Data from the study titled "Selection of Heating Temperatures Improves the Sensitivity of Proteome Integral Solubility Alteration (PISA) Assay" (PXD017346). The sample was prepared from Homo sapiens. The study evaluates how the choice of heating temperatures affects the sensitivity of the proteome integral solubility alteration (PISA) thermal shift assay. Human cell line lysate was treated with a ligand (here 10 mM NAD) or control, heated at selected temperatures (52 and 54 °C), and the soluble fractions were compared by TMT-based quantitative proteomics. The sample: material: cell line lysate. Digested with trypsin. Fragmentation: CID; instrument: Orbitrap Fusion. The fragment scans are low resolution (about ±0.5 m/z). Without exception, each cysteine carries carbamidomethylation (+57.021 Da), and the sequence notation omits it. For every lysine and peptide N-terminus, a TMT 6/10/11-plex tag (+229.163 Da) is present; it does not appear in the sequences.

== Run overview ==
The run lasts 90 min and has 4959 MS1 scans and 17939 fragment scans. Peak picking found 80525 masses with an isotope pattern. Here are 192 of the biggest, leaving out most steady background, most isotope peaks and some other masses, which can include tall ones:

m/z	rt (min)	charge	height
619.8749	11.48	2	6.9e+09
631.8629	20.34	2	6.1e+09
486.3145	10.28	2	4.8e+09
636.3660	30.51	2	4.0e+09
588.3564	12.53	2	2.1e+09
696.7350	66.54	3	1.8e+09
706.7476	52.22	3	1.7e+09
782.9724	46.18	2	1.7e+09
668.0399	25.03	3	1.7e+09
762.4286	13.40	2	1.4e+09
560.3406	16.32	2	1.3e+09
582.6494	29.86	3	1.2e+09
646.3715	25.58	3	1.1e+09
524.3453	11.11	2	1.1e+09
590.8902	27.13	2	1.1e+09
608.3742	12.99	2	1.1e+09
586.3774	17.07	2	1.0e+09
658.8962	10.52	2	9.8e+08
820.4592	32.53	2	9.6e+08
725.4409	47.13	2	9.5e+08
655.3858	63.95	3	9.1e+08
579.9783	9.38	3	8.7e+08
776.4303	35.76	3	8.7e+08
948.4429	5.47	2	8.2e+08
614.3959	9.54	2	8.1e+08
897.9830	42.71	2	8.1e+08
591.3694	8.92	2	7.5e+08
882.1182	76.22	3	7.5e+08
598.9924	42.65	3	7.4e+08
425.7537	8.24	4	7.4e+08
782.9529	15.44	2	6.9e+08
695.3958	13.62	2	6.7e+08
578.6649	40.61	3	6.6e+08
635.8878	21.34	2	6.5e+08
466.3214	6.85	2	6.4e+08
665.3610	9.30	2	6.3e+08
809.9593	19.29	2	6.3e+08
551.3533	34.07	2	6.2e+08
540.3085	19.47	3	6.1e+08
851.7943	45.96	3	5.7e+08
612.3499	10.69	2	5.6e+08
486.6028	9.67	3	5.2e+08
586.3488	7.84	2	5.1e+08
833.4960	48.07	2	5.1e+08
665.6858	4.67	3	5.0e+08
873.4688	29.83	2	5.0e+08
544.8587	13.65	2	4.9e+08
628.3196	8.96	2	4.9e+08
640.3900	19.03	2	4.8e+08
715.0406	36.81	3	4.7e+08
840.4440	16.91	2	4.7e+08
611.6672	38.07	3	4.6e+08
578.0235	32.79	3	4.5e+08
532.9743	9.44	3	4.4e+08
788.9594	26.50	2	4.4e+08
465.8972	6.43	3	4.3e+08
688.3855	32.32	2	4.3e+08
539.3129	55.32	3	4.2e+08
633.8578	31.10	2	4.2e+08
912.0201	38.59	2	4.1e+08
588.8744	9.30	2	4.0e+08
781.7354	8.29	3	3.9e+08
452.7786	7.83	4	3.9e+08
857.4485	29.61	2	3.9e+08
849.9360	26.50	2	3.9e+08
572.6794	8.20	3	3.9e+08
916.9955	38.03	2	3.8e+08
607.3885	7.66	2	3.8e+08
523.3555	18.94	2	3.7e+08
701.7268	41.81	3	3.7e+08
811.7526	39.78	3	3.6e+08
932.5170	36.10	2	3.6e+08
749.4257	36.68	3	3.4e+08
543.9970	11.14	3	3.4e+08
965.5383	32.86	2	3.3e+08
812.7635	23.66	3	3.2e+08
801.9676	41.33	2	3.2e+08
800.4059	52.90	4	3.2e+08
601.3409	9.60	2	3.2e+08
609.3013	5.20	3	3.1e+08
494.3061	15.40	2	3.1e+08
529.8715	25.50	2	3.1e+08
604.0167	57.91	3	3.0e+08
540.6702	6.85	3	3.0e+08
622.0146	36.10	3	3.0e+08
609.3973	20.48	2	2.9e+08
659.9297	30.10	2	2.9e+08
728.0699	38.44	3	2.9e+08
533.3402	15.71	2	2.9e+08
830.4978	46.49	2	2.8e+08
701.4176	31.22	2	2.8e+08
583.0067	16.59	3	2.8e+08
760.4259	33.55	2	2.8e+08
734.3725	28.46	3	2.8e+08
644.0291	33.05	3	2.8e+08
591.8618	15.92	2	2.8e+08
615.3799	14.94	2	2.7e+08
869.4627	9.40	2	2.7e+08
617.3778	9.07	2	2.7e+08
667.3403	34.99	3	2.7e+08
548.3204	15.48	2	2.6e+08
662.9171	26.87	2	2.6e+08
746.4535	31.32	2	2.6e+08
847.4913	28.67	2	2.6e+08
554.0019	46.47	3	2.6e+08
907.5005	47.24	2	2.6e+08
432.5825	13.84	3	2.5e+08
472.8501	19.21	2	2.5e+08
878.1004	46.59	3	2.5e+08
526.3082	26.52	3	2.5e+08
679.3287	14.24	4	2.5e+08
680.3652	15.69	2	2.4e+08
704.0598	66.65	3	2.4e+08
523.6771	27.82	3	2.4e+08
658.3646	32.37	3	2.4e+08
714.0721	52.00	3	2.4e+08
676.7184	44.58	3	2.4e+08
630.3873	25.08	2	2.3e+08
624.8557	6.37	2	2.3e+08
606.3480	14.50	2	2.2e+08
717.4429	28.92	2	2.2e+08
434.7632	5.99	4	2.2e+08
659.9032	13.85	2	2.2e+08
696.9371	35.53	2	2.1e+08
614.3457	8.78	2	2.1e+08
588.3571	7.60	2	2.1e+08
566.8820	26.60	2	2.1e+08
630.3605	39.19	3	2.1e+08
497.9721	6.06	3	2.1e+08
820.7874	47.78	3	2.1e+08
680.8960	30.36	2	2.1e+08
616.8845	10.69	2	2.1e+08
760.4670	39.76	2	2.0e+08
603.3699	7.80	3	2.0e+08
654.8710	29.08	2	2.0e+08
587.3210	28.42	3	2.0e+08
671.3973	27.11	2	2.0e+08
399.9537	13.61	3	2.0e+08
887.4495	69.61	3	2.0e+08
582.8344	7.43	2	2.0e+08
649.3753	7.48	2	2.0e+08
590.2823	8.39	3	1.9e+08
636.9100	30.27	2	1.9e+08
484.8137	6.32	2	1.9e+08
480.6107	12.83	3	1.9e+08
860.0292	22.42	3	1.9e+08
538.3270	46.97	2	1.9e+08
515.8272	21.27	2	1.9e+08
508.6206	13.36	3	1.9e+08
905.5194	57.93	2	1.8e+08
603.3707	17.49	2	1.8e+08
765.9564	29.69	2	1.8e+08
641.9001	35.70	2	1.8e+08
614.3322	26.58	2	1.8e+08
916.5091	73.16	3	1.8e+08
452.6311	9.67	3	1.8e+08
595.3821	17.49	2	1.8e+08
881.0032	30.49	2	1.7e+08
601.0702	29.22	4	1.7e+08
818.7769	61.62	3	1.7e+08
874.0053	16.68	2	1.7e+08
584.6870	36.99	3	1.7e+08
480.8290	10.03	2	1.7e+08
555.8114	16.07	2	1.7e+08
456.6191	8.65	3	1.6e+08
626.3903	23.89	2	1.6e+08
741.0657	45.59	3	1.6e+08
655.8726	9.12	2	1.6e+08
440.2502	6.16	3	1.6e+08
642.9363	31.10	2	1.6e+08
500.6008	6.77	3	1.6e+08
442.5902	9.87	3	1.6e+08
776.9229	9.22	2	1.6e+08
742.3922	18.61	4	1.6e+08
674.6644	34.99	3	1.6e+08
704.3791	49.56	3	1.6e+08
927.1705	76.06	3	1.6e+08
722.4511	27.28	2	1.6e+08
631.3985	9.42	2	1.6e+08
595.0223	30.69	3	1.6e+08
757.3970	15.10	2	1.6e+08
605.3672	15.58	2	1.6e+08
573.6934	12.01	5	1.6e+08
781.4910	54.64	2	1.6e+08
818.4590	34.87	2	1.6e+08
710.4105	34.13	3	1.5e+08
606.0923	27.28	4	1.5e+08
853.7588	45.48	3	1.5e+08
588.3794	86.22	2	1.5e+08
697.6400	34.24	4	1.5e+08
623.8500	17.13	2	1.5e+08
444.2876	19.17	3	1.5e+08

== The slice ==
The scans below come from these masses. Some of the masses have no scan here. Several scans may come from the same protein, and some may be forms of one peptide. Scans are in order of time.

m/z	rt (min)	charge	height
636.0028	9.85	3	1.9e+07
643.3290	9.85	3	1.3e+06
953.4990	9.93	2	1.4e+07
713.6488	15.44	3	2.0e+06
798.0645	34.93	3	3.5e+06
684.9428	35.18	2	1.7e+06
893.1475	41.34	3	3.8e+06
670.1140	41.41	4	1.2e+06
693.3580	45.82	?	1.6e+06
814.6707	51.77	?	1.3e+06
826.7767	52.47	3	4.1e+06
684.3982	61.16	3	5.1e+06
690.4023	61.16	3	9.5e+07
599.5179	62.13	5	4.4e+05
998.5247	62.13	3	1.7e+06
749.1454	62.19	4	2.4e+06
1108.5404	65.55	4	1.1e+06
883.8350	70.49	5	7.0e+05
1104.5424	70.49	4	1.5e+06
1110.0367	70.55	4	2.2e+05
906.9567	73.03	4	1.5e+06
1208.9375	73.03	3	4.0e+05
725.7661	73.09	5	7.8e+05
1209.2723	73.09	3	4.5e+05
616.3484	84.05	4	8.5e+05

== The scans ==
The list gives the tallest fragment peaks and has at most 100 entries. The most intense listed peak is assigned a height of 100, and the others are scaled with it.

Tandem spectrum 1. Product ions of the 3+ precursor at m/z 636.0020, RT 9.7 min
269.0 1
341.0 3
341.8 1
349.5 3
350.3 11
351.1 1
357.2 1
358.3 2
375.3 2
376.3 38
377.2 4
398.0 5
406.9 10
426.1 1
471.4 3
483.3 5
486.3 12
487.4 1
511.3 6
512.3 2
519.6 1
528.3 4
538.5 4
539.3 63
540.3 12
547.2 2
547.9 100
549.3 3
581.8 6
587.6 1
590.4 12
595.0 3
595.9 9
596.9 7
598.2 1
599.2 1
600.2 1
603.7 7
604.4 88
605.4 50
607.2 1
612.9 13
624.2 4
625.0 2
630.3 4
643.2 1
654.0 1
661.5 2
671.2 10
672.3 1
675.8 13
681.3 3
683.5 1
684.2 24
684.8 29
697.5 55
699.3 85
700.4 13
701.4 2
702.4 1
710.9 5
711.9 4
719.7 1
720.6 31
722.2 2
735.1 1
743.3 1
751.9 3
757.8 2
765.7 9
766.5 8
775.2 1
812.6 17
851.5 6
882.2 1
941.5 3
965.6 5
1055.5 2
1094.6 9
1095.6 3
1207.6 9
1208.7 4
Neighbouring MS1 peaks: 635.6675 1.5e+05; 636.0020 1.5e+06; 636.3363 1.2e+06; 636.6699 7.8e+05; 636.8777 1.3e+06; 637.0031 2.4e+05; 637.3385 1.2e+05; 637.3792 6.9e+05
Explained peaks: 376.3 [y1]; 539.3 [y2]; 699.3 [y3]; 350.3 [y3++]; 812.6 [y4]; 406.9 [y4++]; 941.5 [y5]; 471.4 [y5++]; 1055.5 [y6]; 528.3 [y6++]; 710.9 [y10++]; 486.3 [b2]; 697.5 [b4]; 851.5 [b6]; 965.6 [b7]; 483.3 [b7++]; 1094.6 [b8]; 547.9 [b8++]; 1207.6 [b9]; 604.4 [b9++]; 684.8 [b10++]; 681.3 [y3-H2O]; 377.2 [y1 iso1]; 487.4 [b2 iso1]; 540.3 [y2 iso1]; 700.4 [y3 iso1]; 1095.6 [b8 iso1]; 1208.7 [b9 iso1]
Peptide candidates:
* QQPNPGNELCYK - 99%
From: Tubulin--tyrosine ligase-like protein 12 (TTLL12, Q14166)

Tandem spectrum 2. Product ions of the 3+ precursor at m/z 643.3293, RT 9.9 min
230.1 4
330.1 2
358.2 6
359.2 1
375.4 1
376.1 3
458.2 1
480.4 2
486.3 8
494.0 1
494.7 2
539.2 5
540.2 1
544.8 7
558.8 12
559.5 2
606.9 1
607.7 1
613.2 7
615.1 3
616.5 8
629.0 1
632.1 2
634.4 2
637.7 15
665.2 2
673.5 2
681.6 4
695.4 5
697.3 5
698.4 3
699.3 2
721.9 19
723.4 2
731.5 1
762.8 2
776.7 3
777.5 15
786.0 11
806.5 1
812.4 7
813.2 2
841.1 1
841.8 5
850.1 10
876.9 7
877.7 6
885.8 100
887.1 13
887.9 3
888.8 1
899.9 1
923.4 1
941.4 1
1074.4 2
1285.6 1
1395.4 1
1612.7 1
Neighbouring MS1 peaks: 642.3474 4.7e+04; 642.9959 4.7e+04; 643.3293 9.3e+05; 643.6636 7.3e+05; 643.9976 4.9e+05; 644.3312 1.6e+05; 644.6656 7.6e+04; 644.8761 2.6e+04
Relative to scan 1, this peptide measures about 21.98 Da heavier. Shared peaks include that scan's b2, b4, y1 and y4. Moved by the same mass, divided by the ion's charge: scan 1's b9++ to 615.1, b10++ to 695.4, y10++ to 721.9.
Explained peaks: 376.1 [y1]; 812.4 [y4]; 616.5 [y8++]; 721.9 [y10++]; 786.0 [y11++]; 486.3 [b2]; 697.3 [b4]; 615.1 [b9++]; 695.4 [b10++]; 558.8 [b8++ or y7-H2O++]; 637.7 [precursor-H2O+++]; 698.4 [b4 iso1]; 813.2 [y4 iso1]
Peptide candidates:
* QQPNPGNELCYK with a sodium ion in place of a proton (+21.982 Da) (unlocalised) - 90%
From: Tubulin--tyrosine ligase-like protein 12 (TTLL12, Q14166)

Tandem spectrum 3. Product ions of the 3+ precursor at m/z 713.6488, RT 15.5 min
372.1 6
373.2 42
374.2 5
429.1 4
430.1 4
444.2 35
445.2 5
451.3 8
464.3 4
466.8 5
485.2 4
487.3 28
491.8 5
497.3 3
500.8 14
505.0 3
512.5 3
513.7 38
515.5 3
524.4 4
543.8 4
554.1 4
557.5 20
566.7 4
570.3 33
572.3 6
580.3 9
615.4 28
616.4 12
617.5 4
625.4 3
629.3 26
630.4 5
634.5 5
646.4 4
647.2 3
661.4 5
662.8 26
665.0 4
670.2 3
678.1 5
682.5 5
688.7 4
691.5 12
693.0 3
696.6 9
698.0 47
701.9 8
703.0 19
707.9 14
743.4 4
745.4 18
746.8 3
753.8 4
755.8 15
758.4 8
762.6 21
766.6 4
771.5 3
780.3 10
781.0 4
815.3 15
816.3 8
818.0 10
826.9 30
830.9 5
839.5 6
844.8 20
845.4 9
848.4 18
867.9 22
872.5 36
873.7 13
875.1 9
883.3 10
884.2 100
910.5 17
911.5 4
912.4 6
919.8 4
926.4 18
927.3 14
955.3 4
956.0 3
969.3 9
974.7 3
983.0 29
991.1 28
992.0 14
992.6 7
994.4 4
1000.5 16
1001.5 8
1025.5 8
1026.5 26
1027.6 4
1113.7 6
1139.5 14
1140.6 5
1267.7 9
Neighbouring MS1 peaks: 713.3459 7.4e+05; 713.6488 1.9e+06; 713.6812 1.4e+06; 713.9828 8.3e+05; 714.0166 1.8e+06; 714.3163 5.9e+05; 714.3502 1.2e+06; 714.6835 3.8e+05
Explained peaks: 451.3 [y3]; 580.3 [y4]; 910.5 [y7]; 1025.5 [y8]; 513.7 [y8++]; 698.0 [y11++]; 762.6 [y12++]; 826.9 [y13++]; 884.2 [y14++]; 487.3 [b3]; 745.4 [b5]; 373.2 [b5++]; 615.4 [b9++]; 780.3 [b12++]; 844.8 [b13++]; 926.4 [b14++]; 983.0 [b15++]; 691.5 [y5-H2O]; 707.9 [precursor-H2O+++]; 911.5 [y7 iso1]
Peptide candidates:
* AADEEAFEDNSEEYIR with a sodium ion in place of a proton (+21.982 Da) (unlocalised) - 90%
From: Exportin-2 (CSE1L, P55060)

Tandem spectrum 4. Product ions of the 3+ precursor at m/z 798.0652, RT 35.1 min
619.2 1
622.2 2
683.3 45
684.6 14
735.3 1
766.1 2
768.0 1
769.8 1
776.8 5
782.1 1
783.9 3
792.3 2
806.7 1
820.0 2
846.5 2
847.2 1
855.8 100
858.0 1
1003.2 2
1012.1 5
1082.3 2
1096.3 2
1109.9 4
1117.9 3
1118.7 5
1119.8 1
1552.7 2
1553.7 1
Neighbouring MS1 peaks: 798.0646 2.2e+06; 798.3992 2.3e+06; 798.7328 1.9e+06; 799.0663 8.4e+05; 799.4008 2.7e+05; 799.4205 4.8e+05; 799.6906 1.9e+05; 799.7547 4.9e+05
Explained peaks: 683.3 [y6]; 855.8 [b14++]; 1109.9 [b19++]
Peptide candidates:
* SAYALCTFALSTGDPSQPVR with a sodium ion in place of a proton (+21.982 Da); the site is not settled - 40%
From: Inosine triphosphate pyrophosphatase (ITPA, Q9BY32), if the peptide is right

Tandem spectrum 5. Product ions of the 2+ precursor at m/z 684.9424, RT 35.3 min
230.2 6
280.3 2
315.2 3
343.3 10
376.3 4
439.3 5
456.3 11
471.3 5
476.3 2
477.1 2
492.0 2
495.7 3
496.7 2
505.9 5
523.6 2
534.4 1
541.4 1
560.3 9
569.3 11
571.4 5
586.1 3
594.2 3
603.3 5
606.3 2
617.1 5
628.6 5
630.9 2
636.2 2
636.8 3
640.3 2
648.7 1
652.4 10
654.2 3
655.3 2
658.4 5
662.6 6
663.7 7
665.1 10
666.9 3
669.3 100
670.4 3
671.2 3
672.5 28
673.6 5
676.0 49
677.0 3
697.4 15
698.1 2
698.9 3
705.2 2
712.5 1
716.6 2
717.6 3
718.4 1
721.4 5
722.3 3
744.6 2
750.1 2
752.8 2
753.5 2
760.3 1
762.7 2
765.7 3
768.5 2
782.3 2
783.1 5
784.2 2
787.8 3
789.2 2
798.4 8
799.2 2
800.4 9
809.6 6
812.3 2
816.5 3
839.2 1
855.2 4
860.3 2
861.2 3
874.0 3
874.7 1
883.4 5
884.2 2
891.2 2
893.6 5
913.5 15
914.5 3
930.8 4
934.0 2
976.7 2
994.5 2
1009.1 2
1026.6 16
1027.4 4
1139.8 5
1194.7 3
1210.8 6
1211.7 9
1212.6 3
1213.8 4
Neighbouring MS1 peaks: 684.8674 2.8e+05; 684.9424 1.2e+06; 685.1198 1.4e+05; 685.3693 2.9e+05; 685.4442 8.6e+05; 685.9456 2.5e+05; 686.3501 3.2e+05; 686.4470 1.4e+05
Explained peaks: 476.3 [y4]; 672.5 [y6]; 800.4 [y7]; 913.5 [y8]; 1026.6 [y9]; 343.3 [b1]; 456.3 [b2]; 569.3 [b3]; 697.4 [b4]; 893.6 [b6]; 994.5 [b7]; 1194.7 [b9]; 654.2 [y6-H2O]; 976.7 [b7-H2O]; 315.2 [a1]; 669.3 [a4]; 676.0 [precursor-H2O++]; 673.6 [y6 iso1]; 914.5 [y8 iso1]; 1027.4 [y9 iso1]
Peptide candidates:
* LLLQPVTISR - 99%
From: Actin-related protein 2/3 complex subunit 4 (ARPC4, P59998)

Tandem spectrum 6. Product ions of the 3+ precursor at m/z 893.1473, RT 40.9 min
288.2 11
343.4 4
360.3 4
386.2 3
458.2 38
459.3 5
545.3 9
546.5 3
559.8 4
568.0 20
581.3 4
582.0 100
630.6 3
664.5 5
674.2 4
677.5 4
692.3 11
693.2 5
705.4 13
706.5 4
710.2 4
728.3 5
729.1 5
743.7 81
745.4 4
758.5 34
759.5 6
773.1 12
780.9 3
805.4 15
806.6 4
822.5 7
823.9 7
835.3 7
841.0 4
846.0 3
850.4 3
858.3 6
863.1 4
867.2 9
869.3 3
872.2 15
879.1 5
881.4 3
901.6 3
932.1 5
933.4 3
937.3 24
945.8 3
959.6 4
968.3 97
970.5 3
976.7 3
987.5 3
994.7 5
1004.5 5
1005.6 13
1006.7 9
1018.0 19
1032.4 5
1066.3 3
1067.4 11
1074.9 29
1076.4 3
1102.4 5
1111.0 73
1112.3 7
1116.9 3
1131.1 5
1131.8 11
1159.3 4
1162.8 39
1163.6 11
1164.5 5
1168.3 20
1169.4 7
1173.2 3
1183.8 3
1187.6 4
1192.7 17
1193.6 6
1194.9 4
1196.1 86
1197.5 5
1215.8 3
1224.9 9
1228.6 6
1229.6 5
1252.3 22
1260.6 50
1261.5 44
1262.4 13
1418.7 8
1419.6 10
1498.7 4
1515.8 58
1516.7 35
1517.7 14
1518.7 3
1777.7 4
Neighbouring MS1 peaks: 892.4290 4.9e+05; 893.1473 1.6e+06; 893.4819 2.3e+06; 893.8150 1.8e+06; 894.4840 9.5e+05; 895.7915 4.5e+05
Explained peaks: 288.2 [y2]; 1192.7 [y10]; 1418.7 [y12]; 1515.8 [y13]; 758.5 [y13++]; 937.3 [y14++]; 1067.4 [y16++]; 1111.0 [y17++]; 1168.3 [y18++]; 343.4 [b1]; 458.2 [b2]; 545.3 [b3]; 692.3 [b4]; 805.4 [b5]; 1162.8 [b6]; 582.0 [b6++]; 630.6 [b7++]; 743.7 [b9++]; 867.2 [b11++]; 968.3 [b13++]; 1018.0 [b14++]; 1074.9 [b15++]; 1131.1 [b16++]; 1196.1 [b17++]; 1252.3 [b18++]; 459.3 [b2 iso1]; 546.5 [b3 iso1]; 693.2 [b4 iso1]; 1163.6 [b6 iso1]; 1193.6 [y10 iso1]; 1516.7 [y13 iso1]
Peptide candidates:
* LDSFIKPPECSSDVNLELR - 99%
From: Guided entry of tail-anchored proteins factor CAMLG (CAMLG, P49069)

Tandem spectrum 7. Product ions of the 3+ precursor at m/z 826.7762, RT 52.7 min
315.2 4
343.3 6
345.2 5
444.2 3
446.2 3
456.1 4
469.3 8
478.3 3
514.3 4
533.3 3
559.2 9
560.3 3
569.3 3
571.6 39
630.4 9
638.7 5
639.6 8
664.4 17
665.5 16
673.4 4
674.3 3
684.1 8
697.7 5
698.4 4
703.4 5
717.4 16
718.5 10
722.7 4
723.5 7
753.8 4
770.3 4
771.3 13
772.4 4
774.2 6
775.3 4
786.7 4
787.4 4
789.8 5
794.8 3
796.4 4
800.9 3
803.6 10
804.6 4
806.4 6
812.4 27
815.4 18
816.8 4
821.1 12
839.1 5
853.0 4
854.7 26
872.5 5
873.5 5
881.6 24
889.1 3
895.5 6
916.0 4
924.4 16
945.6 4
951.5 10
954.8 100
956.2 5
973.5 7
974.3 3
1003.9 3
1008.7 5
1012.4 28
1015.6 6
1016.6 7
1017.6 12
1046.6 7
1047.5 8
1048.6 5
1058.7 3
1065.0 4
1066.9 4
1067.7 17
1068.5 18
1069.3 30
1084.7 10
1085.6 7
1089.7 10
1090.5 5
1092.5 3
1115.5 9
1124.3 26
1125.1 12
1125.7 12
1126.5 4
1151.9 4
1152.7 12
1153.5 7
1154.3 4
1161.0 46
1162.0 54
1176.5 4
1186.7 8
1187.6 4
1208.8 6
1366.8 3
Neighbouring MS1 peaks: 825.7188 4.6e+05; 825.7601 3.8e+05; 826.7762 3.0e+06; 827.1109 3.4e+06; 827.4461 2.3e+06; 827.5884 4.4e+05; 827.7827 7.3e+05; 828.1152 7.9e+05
Explained peaks: no ion series assigned
Peptide candidates: no confident match

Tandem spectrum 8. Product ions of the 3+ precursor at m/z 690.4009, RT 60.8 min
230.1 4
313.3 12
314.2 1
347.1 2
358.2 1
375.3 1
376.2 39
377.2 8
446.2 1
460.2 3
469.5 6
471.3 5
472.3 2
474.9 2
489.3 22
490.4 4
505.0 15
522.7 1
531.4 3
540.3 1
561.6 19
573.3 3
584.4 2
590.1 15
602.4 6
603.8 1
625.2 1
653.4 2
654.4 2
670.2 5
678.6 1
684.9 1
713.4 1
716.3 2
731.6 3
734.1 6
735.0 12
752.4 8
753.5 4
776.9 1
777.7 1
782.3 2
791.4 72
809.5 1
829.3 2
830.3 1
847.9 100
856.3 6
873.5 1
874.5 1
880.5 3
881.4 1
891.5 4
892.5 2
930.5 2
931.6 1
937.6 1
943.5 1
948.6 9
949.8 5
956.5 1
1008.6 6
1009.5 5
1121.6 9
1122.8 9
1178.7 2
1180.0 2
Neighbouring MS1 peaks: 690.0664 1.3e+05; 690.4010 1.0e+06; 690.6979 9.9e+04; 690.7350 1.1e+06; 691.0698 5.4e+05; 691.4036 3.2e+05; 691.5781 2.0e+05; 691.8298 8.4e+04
Explained peaks: 376.2 [y1]; 489.3 [y2]; 602.4 [y3]; 891.5 [y5]; 948.6 [y6]; 531.4 [y7++]; 752.4 [b4]; 880.5 [b6]; 469.5 [b7++]; 1008.6 [b8]; 505.0 [b8++]; 1121.6 [b9]; 561.6 [b9++]; 1178.7 [b10]; 590.1 [b10++]; 791.4 [b13++]; 847.9 [b14++]; 471.3 [y2-H2O]; 584.4 [y3-H2O]; 930.5 [y6-H2O]; 377.2 [y1 iso1]; 472.3 [y2-H2O iso1]; 490.4 [y2 iso1]; 753.5 [b4 iso1]; 881.4 [b6 iso1]; 892.5 [y5 iso1]; 931.6 [y6-H2O iso1]; 1009.5 [b8 iso1]
Peptide candidates:
* YFLVGAGAIGCELLK - 99%
From: Ubiquitin-like modifier-activating enzyme 1 (UBA1, P22314)

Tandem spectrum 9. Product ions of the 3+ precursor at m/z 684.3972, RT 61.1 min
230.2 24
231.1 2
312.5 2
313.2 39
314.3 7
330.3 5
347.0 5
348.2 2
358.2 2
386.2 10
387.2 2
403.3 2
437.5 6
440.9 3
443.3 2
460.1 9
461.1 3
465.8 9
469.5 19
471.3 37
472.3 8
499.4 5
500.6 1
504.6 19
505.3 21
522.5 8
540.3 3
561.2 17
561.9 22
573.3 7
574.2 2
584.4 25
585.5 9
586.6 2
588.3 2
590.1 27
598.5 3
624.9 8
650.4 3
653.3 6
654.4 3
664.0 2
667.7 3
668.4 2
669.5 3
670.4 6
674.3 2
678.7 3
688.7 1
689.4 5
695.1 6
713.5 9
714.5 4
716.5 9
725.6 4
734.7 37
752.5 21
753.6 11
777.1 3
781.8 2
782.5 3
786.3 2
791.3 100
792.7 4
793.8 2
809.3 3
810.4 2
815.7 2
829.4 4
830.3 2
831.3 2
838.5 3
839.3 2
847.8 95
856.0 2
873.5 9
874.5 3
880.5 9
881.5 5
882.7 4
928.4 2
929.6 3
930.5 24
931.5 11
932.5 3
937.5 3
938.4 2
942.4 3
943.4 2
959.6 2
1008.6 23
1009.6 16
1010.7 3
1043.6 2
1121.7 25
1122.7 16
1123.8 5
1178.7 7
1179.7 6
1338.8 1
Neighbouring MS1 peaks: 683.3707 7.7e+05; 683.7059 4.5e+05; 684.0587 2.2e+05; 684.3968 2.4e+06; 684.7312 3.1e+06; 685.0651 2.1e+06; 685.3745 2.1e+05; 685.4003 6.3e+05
Explained peaks: no ion series assigned
Peptide candidates: no confident match

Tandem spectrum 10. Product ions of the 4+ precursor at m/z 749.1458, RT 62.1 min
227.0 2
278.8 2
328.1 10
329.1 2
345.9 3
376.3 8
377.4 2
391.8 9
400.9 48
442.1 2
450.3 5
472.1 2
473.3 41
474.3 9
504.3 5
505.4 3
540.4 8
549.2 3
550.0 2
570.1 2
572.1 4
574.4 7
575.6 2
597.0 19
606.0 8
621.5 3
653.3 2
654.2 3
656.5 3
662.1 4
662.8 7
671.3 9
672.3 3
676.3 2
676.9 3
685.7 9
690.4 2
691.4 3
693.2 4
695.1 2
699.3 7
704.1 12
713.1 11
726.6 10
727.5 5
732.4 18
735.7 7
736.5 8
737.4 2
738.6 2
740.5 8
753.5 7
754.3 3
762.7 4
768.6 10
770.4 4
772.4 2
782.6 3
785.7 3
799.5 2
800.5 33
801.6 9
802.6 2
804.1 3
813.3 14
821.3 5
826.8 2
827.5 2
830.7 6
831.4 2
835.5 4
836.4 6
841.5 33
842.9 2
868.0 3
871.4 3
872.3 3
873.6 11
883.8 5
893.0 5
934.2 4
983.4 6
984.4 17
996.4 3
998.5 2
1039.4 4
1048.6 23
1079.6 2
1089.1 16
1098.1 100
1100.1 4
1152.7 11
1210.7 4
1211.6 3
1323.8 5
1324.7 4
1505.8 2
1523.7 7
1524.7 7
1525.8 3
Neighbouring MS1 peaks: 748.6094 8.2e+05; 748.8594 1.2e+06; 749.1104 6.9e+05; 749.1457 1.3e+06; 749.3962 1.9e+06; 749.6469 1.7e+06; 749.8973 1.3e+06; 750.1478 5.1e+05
Explained peaks: 376.3 [y1]; 473.3 [y2]; 574.4 [y3]; 800.5 [y5]; 400.9 [y5++]; 685.7 [y10++]; 996.4 [b7]; 1323.8 [b10]; 713.1 [b11++]; 1523.7 [b12]; 813.3 [b13++]; 934.2 [b15++]; 704.1 [b11-H2O++]; 377.4 [y1 iso1]; 474.3 [y2 iso1]; 575.6 [y3 iso1]; 801.6 [y5 iso1]; 1324.7 [b10 iso1]; 1524.7 [b12 iso1]
Peptide candidates:
* DSSSMMQTLLTVTQNVEVPETPK - 99%
From: Melanoma-associated antigen D2 (MAGED2, Q9UNF1)

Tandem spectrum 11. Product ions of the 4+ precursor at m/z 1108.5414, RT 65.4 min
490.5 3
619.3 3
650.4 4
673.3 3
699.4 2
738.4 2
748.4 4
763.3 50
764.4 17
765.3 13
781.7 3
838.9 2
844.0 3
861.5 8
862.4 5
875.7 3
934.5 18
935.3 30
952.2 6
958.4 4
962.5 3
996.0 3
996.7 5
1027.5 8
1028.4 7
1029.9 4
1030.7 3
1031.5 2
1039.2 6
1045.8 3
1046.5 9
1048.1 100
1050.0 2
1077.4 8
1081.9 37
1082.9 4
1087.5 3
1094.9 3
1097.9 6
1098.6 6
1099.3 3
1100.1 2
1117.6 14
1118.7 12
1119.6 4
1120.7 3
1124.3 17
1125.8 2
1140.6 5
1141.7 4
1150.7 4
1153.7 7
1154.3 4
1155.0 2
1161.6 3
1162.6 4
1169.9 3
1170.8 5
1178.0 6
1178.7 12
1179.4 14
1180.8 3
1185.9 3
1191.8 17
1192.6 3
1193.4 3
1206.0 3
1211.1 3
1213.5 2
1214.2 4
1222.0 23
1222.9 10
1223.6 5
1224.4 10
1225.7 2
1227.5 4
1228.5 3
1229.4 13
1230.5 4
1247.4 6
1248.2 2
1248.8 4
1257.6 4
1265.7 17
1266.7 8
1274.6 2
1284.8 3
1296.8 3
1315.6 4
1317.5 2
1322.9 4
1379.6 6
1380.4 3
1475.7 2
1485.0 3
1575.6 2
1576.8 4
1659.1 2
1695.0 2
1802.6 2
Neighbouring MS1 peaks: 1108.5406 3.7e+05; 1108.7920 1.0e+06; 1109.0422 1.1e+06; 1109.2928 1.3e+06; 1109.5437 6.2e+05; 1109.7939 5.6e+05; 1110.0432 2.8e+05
Explained peaks: 619.3 [y3]; 748.4 [y4]; 861.5 [y5]; 934.5 [y14++]; 1222.0 [y19++]; 650.4 [b3]; 763.3 [b4]; 1046.5 [b6]; 1117.6 [b7]; 1315.6 [b9]; 1027.5 [y7-H2O]; 764.4 [b4 iso1]; 862.4 [y5 iso1]; 1118.7 [b7 iso1]
Peptide candidates:
* CM(+15.99)LLPWAPTDMLDLSSCTPEPPAEHYQAILEENK - 99%
From: Tubulin--tyrosine ligase-like protein 12 (TTLL12, Q14166)

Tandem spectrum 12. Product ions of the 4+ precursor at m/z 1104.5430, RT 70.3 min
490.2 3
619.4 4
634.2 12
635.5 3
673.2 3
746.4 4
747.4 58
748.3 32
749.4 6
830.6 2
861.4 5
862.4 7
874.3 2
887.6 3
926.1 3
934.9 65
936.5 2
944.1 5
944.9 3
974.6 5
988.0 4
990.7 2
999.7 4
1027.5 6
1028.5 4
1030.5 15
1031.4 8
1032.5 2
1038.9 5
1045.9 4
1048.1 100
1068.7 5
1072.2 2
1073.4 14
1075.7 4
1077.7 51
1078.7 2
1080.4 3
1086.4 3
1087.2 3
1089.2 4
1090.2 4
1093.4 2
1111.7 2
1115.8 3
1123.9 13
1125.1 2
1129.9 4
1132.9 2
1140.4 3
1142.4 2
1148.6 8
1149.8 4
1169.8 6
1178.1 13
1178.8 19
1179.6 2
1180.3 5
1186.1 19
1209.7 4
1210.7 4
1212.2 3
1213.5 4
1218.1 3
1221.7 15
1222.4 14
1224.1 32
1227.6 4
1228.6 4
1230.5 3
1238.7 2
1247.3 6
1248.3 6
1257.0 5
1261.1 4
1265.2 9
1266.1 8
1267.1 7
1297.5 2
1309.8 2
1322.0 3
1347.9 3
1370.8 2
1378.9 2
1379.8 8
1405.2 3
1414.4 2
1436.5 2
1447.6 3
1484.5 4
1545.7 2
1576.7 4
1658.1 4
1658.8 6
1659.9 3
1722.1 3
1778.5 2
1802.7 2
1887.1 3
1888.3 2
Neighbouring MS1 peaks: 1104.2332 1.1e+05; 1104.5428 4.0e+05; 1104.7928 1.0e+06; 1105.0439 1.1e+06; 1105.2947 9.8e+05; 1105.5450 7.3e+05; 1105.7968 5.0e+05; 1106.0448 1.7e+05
Against scan 11, this peptide measures about 15.99 Da lighter. The peaks in common include that scan's y3, y5 and y19++. Moved by the same mass: that scan's b3 to 634.2, b4 to 747.4, b6 to 1030.5.
Explained peaks: 490.2 [y2]; 619.4 [y3]; 861.4 [y5]; 974.6 [y6]; 1178.1 [y18++]; 1221.7 [y19++]; 1265.2 [y20++]; 1224.1 [y30+++]; 634.2 [b3]; 747.4 [b4]; 1030.5 [b6]; 1545.7 [b11]; 1658.8 [b12]; 1073.4 [y26+++ or a7]; 1031.4 [b6 iso1]; 1659.9 [b12 iso1]
Peptide candidates:
* CMLLPWAPTDMLDLSSCTPEPPAEHYQAILEENK - 99%
From: Tubulin--tyrosine ligase-like protein 12 (TTLL12, Q14166)

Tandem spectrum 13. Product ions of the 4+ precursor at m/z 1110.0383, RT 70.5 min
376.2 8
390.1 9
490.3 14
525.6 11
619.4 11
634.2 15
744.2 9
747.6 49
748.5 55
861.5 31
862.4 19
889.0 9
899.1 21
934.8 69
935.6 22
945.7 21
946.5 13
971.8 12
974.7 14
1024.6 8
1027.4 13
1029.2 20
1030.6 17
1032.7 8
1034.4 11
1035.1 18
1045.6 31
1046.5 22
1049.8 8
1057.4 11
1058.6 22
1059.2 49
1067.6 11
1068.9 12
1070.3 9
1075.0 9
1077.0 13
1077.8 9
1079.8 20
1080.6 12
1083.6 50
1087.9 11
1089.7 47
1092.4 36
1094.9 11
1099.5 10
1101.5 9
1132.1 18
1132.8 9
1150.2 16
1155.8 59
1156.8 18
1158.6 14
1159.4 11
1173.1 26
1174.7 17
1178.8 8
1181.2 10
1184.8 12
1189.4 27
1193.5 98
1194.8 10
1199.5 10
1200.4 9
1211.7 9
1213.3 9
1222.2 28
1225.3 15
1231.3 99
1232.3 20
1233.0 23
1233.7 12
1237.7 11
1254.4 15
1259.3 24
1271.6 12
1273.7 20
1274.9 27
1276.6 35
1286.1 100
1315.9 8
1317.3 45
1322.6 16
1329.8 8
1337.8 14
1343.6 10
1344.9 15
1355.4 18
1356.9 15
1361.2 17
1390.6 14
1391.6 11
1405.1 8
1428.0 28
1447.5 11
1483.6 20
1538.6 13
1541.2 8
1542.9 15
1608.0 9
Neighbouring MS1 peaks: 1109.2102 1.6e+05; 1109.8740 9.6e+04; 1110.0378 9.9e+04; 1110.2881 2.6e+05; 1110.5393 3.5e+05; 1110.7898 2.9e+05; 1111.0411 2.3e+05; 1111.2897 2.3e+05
Compared with scan 12, the neutral mass is about 21.98 Da heavier. Recurring here: that scan's b4, b6, y2, y3, y5 and y6. Shifted by that mass, divided by the ion's charge: that scan's y18++ to 1189.4, y20++ to 1276.6, y30+++ to 1231.3.
Explained peaks: 376.2 [y1]; 490.3 [y2]; 619.4 [y3]; 748.5 [y4]; 861.5 [y5]; 974.7 [y6]; 1045.6 [y7]; 945.7 [y14++]; 1189.4 [y18++]; 1276.6 [y20++]; 1231.3 [y30+++]; 747.6 [b4]; 1030.6 [b6]; 1101.5 [b7]; 1274.9 [b20++]; 1083.6 [b7-H2O]; 862.4 [y5 iso1]; 1046.5 [y7 iso1]
Peptide candidates:
* CMLLPWAPTDMLDLSSCTPEPPAEHYQAILEENK with a sodium ion in place of a proton (+21.982 Da) (unlocalised) - 90%
From: Tubulin--tyrosine ligase-like protein 12 (TTLL12, Q14166)

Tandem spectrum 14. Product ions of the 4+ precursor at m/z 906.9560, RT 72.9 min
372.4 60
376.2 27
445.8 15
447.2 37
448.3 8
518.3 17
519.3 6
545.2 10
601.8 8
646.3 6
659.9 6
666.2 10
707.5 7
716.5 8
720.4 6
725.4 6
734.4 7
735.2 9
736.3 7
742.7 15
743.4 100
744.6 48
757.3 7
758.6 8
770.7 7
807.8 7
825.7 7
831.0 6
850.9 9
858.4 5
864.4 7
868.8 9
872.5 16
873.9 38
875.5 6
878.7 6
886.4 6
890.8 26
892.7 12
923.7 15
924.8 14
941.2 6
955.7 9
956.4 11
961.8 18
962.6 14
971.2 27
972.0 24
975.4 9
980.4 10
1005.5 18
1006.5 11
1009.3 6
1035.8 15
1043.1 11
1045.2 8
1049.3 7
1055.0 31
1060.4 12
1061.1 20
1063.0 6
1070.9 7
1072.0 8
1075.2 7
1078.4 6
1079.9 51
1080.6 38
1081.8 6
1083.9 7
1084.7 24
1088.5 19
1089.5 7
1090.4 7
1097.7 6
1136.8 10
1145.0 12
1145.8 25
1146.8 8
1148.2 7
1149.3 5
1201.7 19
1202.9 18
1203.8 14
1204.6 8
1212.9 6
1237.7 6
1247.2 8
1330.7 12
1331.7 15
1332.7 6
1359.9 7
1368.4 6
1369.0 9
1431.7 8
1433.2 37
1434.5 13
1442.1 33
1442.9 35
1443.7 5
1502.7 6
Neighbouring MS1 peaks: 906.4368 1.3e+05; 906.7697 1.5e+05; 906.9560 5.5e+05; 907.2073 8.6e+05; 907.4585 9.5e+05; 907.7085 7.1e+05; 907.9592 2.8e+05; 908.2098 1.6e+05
Explained peaks: 376.2 [y1]; 447.2 [y2]; 518.3 [y3]; 646.3 [y4]; 743.4 [y5]; 372.4 [y5++]; 445.8 [y6++]; 1005.5 [y7]; 734.4 [y11++]; 890.8 [y14++]; 941.2 [y15++]; 1097.7 [y18++]; 1148.2 [y19++]; 975.4 [b7]; 1088.5 [b8]; 1201.7 [b9]; 1330.7 [b10]; 1431.7 [b11]; 1502.7 [b12]; 923.7 [b15++]; 1079.9 [b18++]; 1145.0 [b19++]; 1442.1 [b24++]; 725.4 [y5-H2O]; 872.5 [y6-H2O]; 971.2 [b16-H2O++]; 448.3 [y2 iso1]; 519.3 [y3 iso1]; 744.6 [y5 iso1]; 1006.5 [y7 iso1]; 1089.5 [b8 iso1]
Peptide candidates:
* ALESSEELLETANQTLQAMDSEDFPQAAK - 99%
From: Fibronectin type III and SPRY domain-containing protein 1 (FSD1, Q9BTV5)

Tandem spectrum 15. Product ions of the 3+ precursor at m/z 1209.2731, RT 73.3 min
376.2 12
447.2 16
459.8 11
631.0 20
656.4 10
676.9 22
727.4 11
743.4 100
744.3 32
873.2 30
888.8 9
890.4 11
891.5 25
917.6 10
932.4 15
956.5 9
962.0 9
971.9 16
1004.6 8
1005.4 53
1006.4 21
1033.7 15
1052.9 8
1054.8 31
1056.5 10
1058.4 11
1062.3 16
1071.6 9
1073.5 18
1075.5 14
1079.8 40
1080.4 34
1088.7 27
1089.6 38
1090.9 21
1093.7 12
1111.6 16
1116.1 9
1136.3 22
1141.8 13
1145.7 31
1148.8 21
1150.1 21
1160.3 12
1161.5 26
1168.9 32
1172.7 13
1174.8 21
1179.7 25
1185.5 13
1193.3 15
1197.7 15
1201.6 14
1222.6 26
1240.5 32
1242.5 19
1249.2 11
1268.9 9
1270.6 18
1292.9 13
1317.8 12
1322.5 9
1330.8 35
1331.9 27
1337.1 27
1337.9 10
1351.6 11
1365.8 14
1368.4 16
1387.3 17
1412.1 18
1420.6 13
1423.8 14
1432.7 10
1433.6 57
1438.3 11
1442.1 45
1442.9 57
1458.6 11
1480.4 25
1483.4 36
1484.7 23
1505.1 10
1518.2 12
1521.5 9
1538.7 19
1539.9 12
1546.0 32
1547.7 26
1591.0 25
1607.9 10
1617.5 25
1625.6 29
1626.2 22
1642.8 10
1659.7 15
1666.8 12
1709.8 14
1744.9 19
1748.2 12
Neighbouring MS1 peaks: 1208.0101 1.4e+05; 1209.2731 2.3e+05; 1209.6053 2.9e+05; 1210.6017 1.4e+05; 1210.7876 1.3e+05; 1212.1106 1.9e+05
Explained peaks: 376.2 [y1]; 447.2 [y2]; 743.4 [y5]; 1538.7 [y12]; 1666.8 [y13]; 1062.3 [y17++]; 1088.7 [b8]; 1201.6 [b9]; 1330.8 [b10]; 1744.9 [b14]; 873.2 [b14++]; 1079.8 [b18++]; 1368.4 [b23++]; 1442.1 [b24++]; 1625.6 [b28++]; 1136.3 [b19-H2O++]; 890.4 [y14++ or y6]; 1005.4 [y16++ or y7]; 744.3 [y5 iso1]; 1331.9 [b10 iso1]
Peptide candidates:
* ALESSEELLETANQTLQAMDSEDFPQAAK picked at isotope +1 - 90%
From: Fibronectin type III and SPRY domain-containing protein 1 (FSD1, Q9BTV5)

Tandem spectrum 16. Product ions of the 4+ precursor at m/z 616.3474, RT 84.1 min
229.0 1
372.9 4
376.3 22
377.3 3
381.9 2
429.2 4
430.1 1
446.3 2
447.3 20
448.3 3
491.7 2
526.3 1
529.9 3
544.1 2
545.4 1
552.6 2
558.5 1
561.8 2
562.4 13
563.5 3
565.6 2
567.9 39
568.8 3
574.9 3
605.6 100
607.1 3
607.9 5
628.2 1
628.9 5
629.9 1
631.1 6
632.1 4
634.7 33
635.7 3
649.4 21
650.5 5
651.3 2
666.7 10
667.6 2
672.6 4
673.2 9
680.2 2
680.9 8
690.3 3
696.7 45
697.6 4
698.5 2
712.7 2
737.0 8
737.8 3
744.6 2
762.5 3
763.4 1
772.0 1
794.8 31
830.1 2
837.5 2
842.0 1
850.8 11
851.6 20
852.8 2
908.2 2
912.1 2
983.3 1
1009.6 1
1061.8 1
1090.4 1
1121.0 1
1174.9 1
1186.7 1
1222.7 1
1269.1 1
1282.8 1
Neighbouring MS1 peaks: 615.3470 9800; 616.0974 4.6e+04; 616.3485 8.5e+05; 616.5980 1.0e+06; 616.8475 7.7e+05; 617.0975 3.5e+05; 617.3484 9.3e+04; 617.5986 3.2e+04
Explained peaks: 376.3 [y1]; 447.3 [y2]; 649.4 [y4]; 762.5 [y5]; 634.7 [y15+++]; 631.1 [b9++]; 737.0 [b11++]; 794.8 [b12++]; 850.8 [b13++]; 562.4 [y3 or b3]; 448.3 [y2 iso1]; 650.5 [y4 iso1]; 763.4 [y5 iso1]
Peptide candidates:
* FNAHEFATLVIDILSDAK - 99%
From: ARF GTPase-activating protein GIT2 (GIT2, Q14161)

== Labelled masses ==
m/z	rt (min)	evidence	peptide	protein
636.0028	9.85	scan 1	QQPNPGNELCYK	TTLL12
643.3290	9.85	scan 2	QQPNPGNELCYK with a sodium ion in place of a proton (+21.982 Da); the site is not settled	TTLL12
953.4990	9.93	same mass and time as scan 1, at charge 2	QQPNPGNELCYK	TTLL12
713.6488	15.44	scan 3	AADEEAFEDNSEEYIR plus a sodium ion in place of a proton (+21.982 Da), site not determined	CSE1L
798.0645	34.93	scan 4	SAYALCTFALSTGDPSQPVR with a sodium ion in place of a proton (+21.982 Da); the site is not settled (only a guess)	ITPA, if the peptide is right
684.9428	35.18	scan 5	LLLQPVTISR	ARPC4
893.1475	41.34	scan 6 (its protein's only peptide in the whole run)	LDSFIKPPECSSDVNLELR	CAMLG (rests on one peptide)
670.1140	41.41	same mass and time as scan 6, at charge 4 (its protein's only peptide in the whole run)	LDSFIKPPECSSDVNLELR	CAMLG (rests on one peptide)
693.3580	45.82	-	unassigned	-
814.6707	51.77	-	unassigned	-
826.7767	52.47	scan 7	unassigned	-
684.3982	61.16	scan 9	unassigned	-
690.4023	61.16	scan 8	YFLVGAGAIGCELLK	UBA1
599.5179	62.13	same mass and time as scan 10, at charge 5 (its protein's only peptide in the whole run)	DSSSMMQTLLTVTQNVEVPETPK	MAGED2 (rests on one peptide)
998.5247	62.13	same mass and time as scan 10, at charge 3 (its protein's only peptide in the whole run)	DSSSMMQTLLTVTQNVEVPETPK	MAGED2 (rests on one peptide)
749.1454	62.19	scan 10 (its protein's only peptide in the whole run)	DSSSMMQTLLTVTQNVEVPETPK	MAGED2 (rests on one peptide)
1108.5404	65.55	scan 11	CM(+15.99)LLPWAPTDMLDLSSCTPEPPAEHYQAILEENK	TTLL12
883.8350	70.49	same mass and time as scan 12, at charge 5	CMLLPWAPTDMLDLSSCTPEPPAEHYQAILEENK	TTLL12
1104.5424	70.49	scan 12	CMLLPWAPTDMLDLSSCTPEPPAEHYQAILEENK	TTLL12
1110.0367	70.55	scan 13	CMLLPWAPTDMLDLSSCTPEPPAEHYQAILEENK, carrying a sodium ion in place of a proton (+21.982 Da) at an undetermined site	TTLL12
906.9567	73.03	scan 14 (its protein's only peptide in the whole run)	ALESSEELLETANQTLQAMDSEDFPQAAK	FSD1 (rests on one peptide)
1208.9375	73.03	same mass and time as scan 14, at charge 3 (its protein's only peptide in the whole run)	ALESSEELLETANQTLQAMDSEDFPQAAK	FSD1 (rests on one peptide)
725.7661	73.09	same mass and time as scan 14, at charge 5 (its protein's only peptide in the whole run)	ALESSEELLETANQTLQAMDSEDFPQAAK	FSD1 (rests on one peptide)
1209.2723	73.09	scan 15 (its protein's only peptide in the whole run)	ALESSEELLETANQTLQAMDSEDFPQAAK picked at isotope +1	FSD1 (rests on one peptide)
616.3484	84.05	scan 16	FNAHEFATLVIDILSDAK	GIT2

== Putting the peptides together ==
- Scans 1, 2, 11, 12 and 13: 2 peptides of Tubulin--tyrosine ligase-like protein 12 (TTLL12, Q14166). These scans cover residues 89-100 and 254-287 of its 644 residues.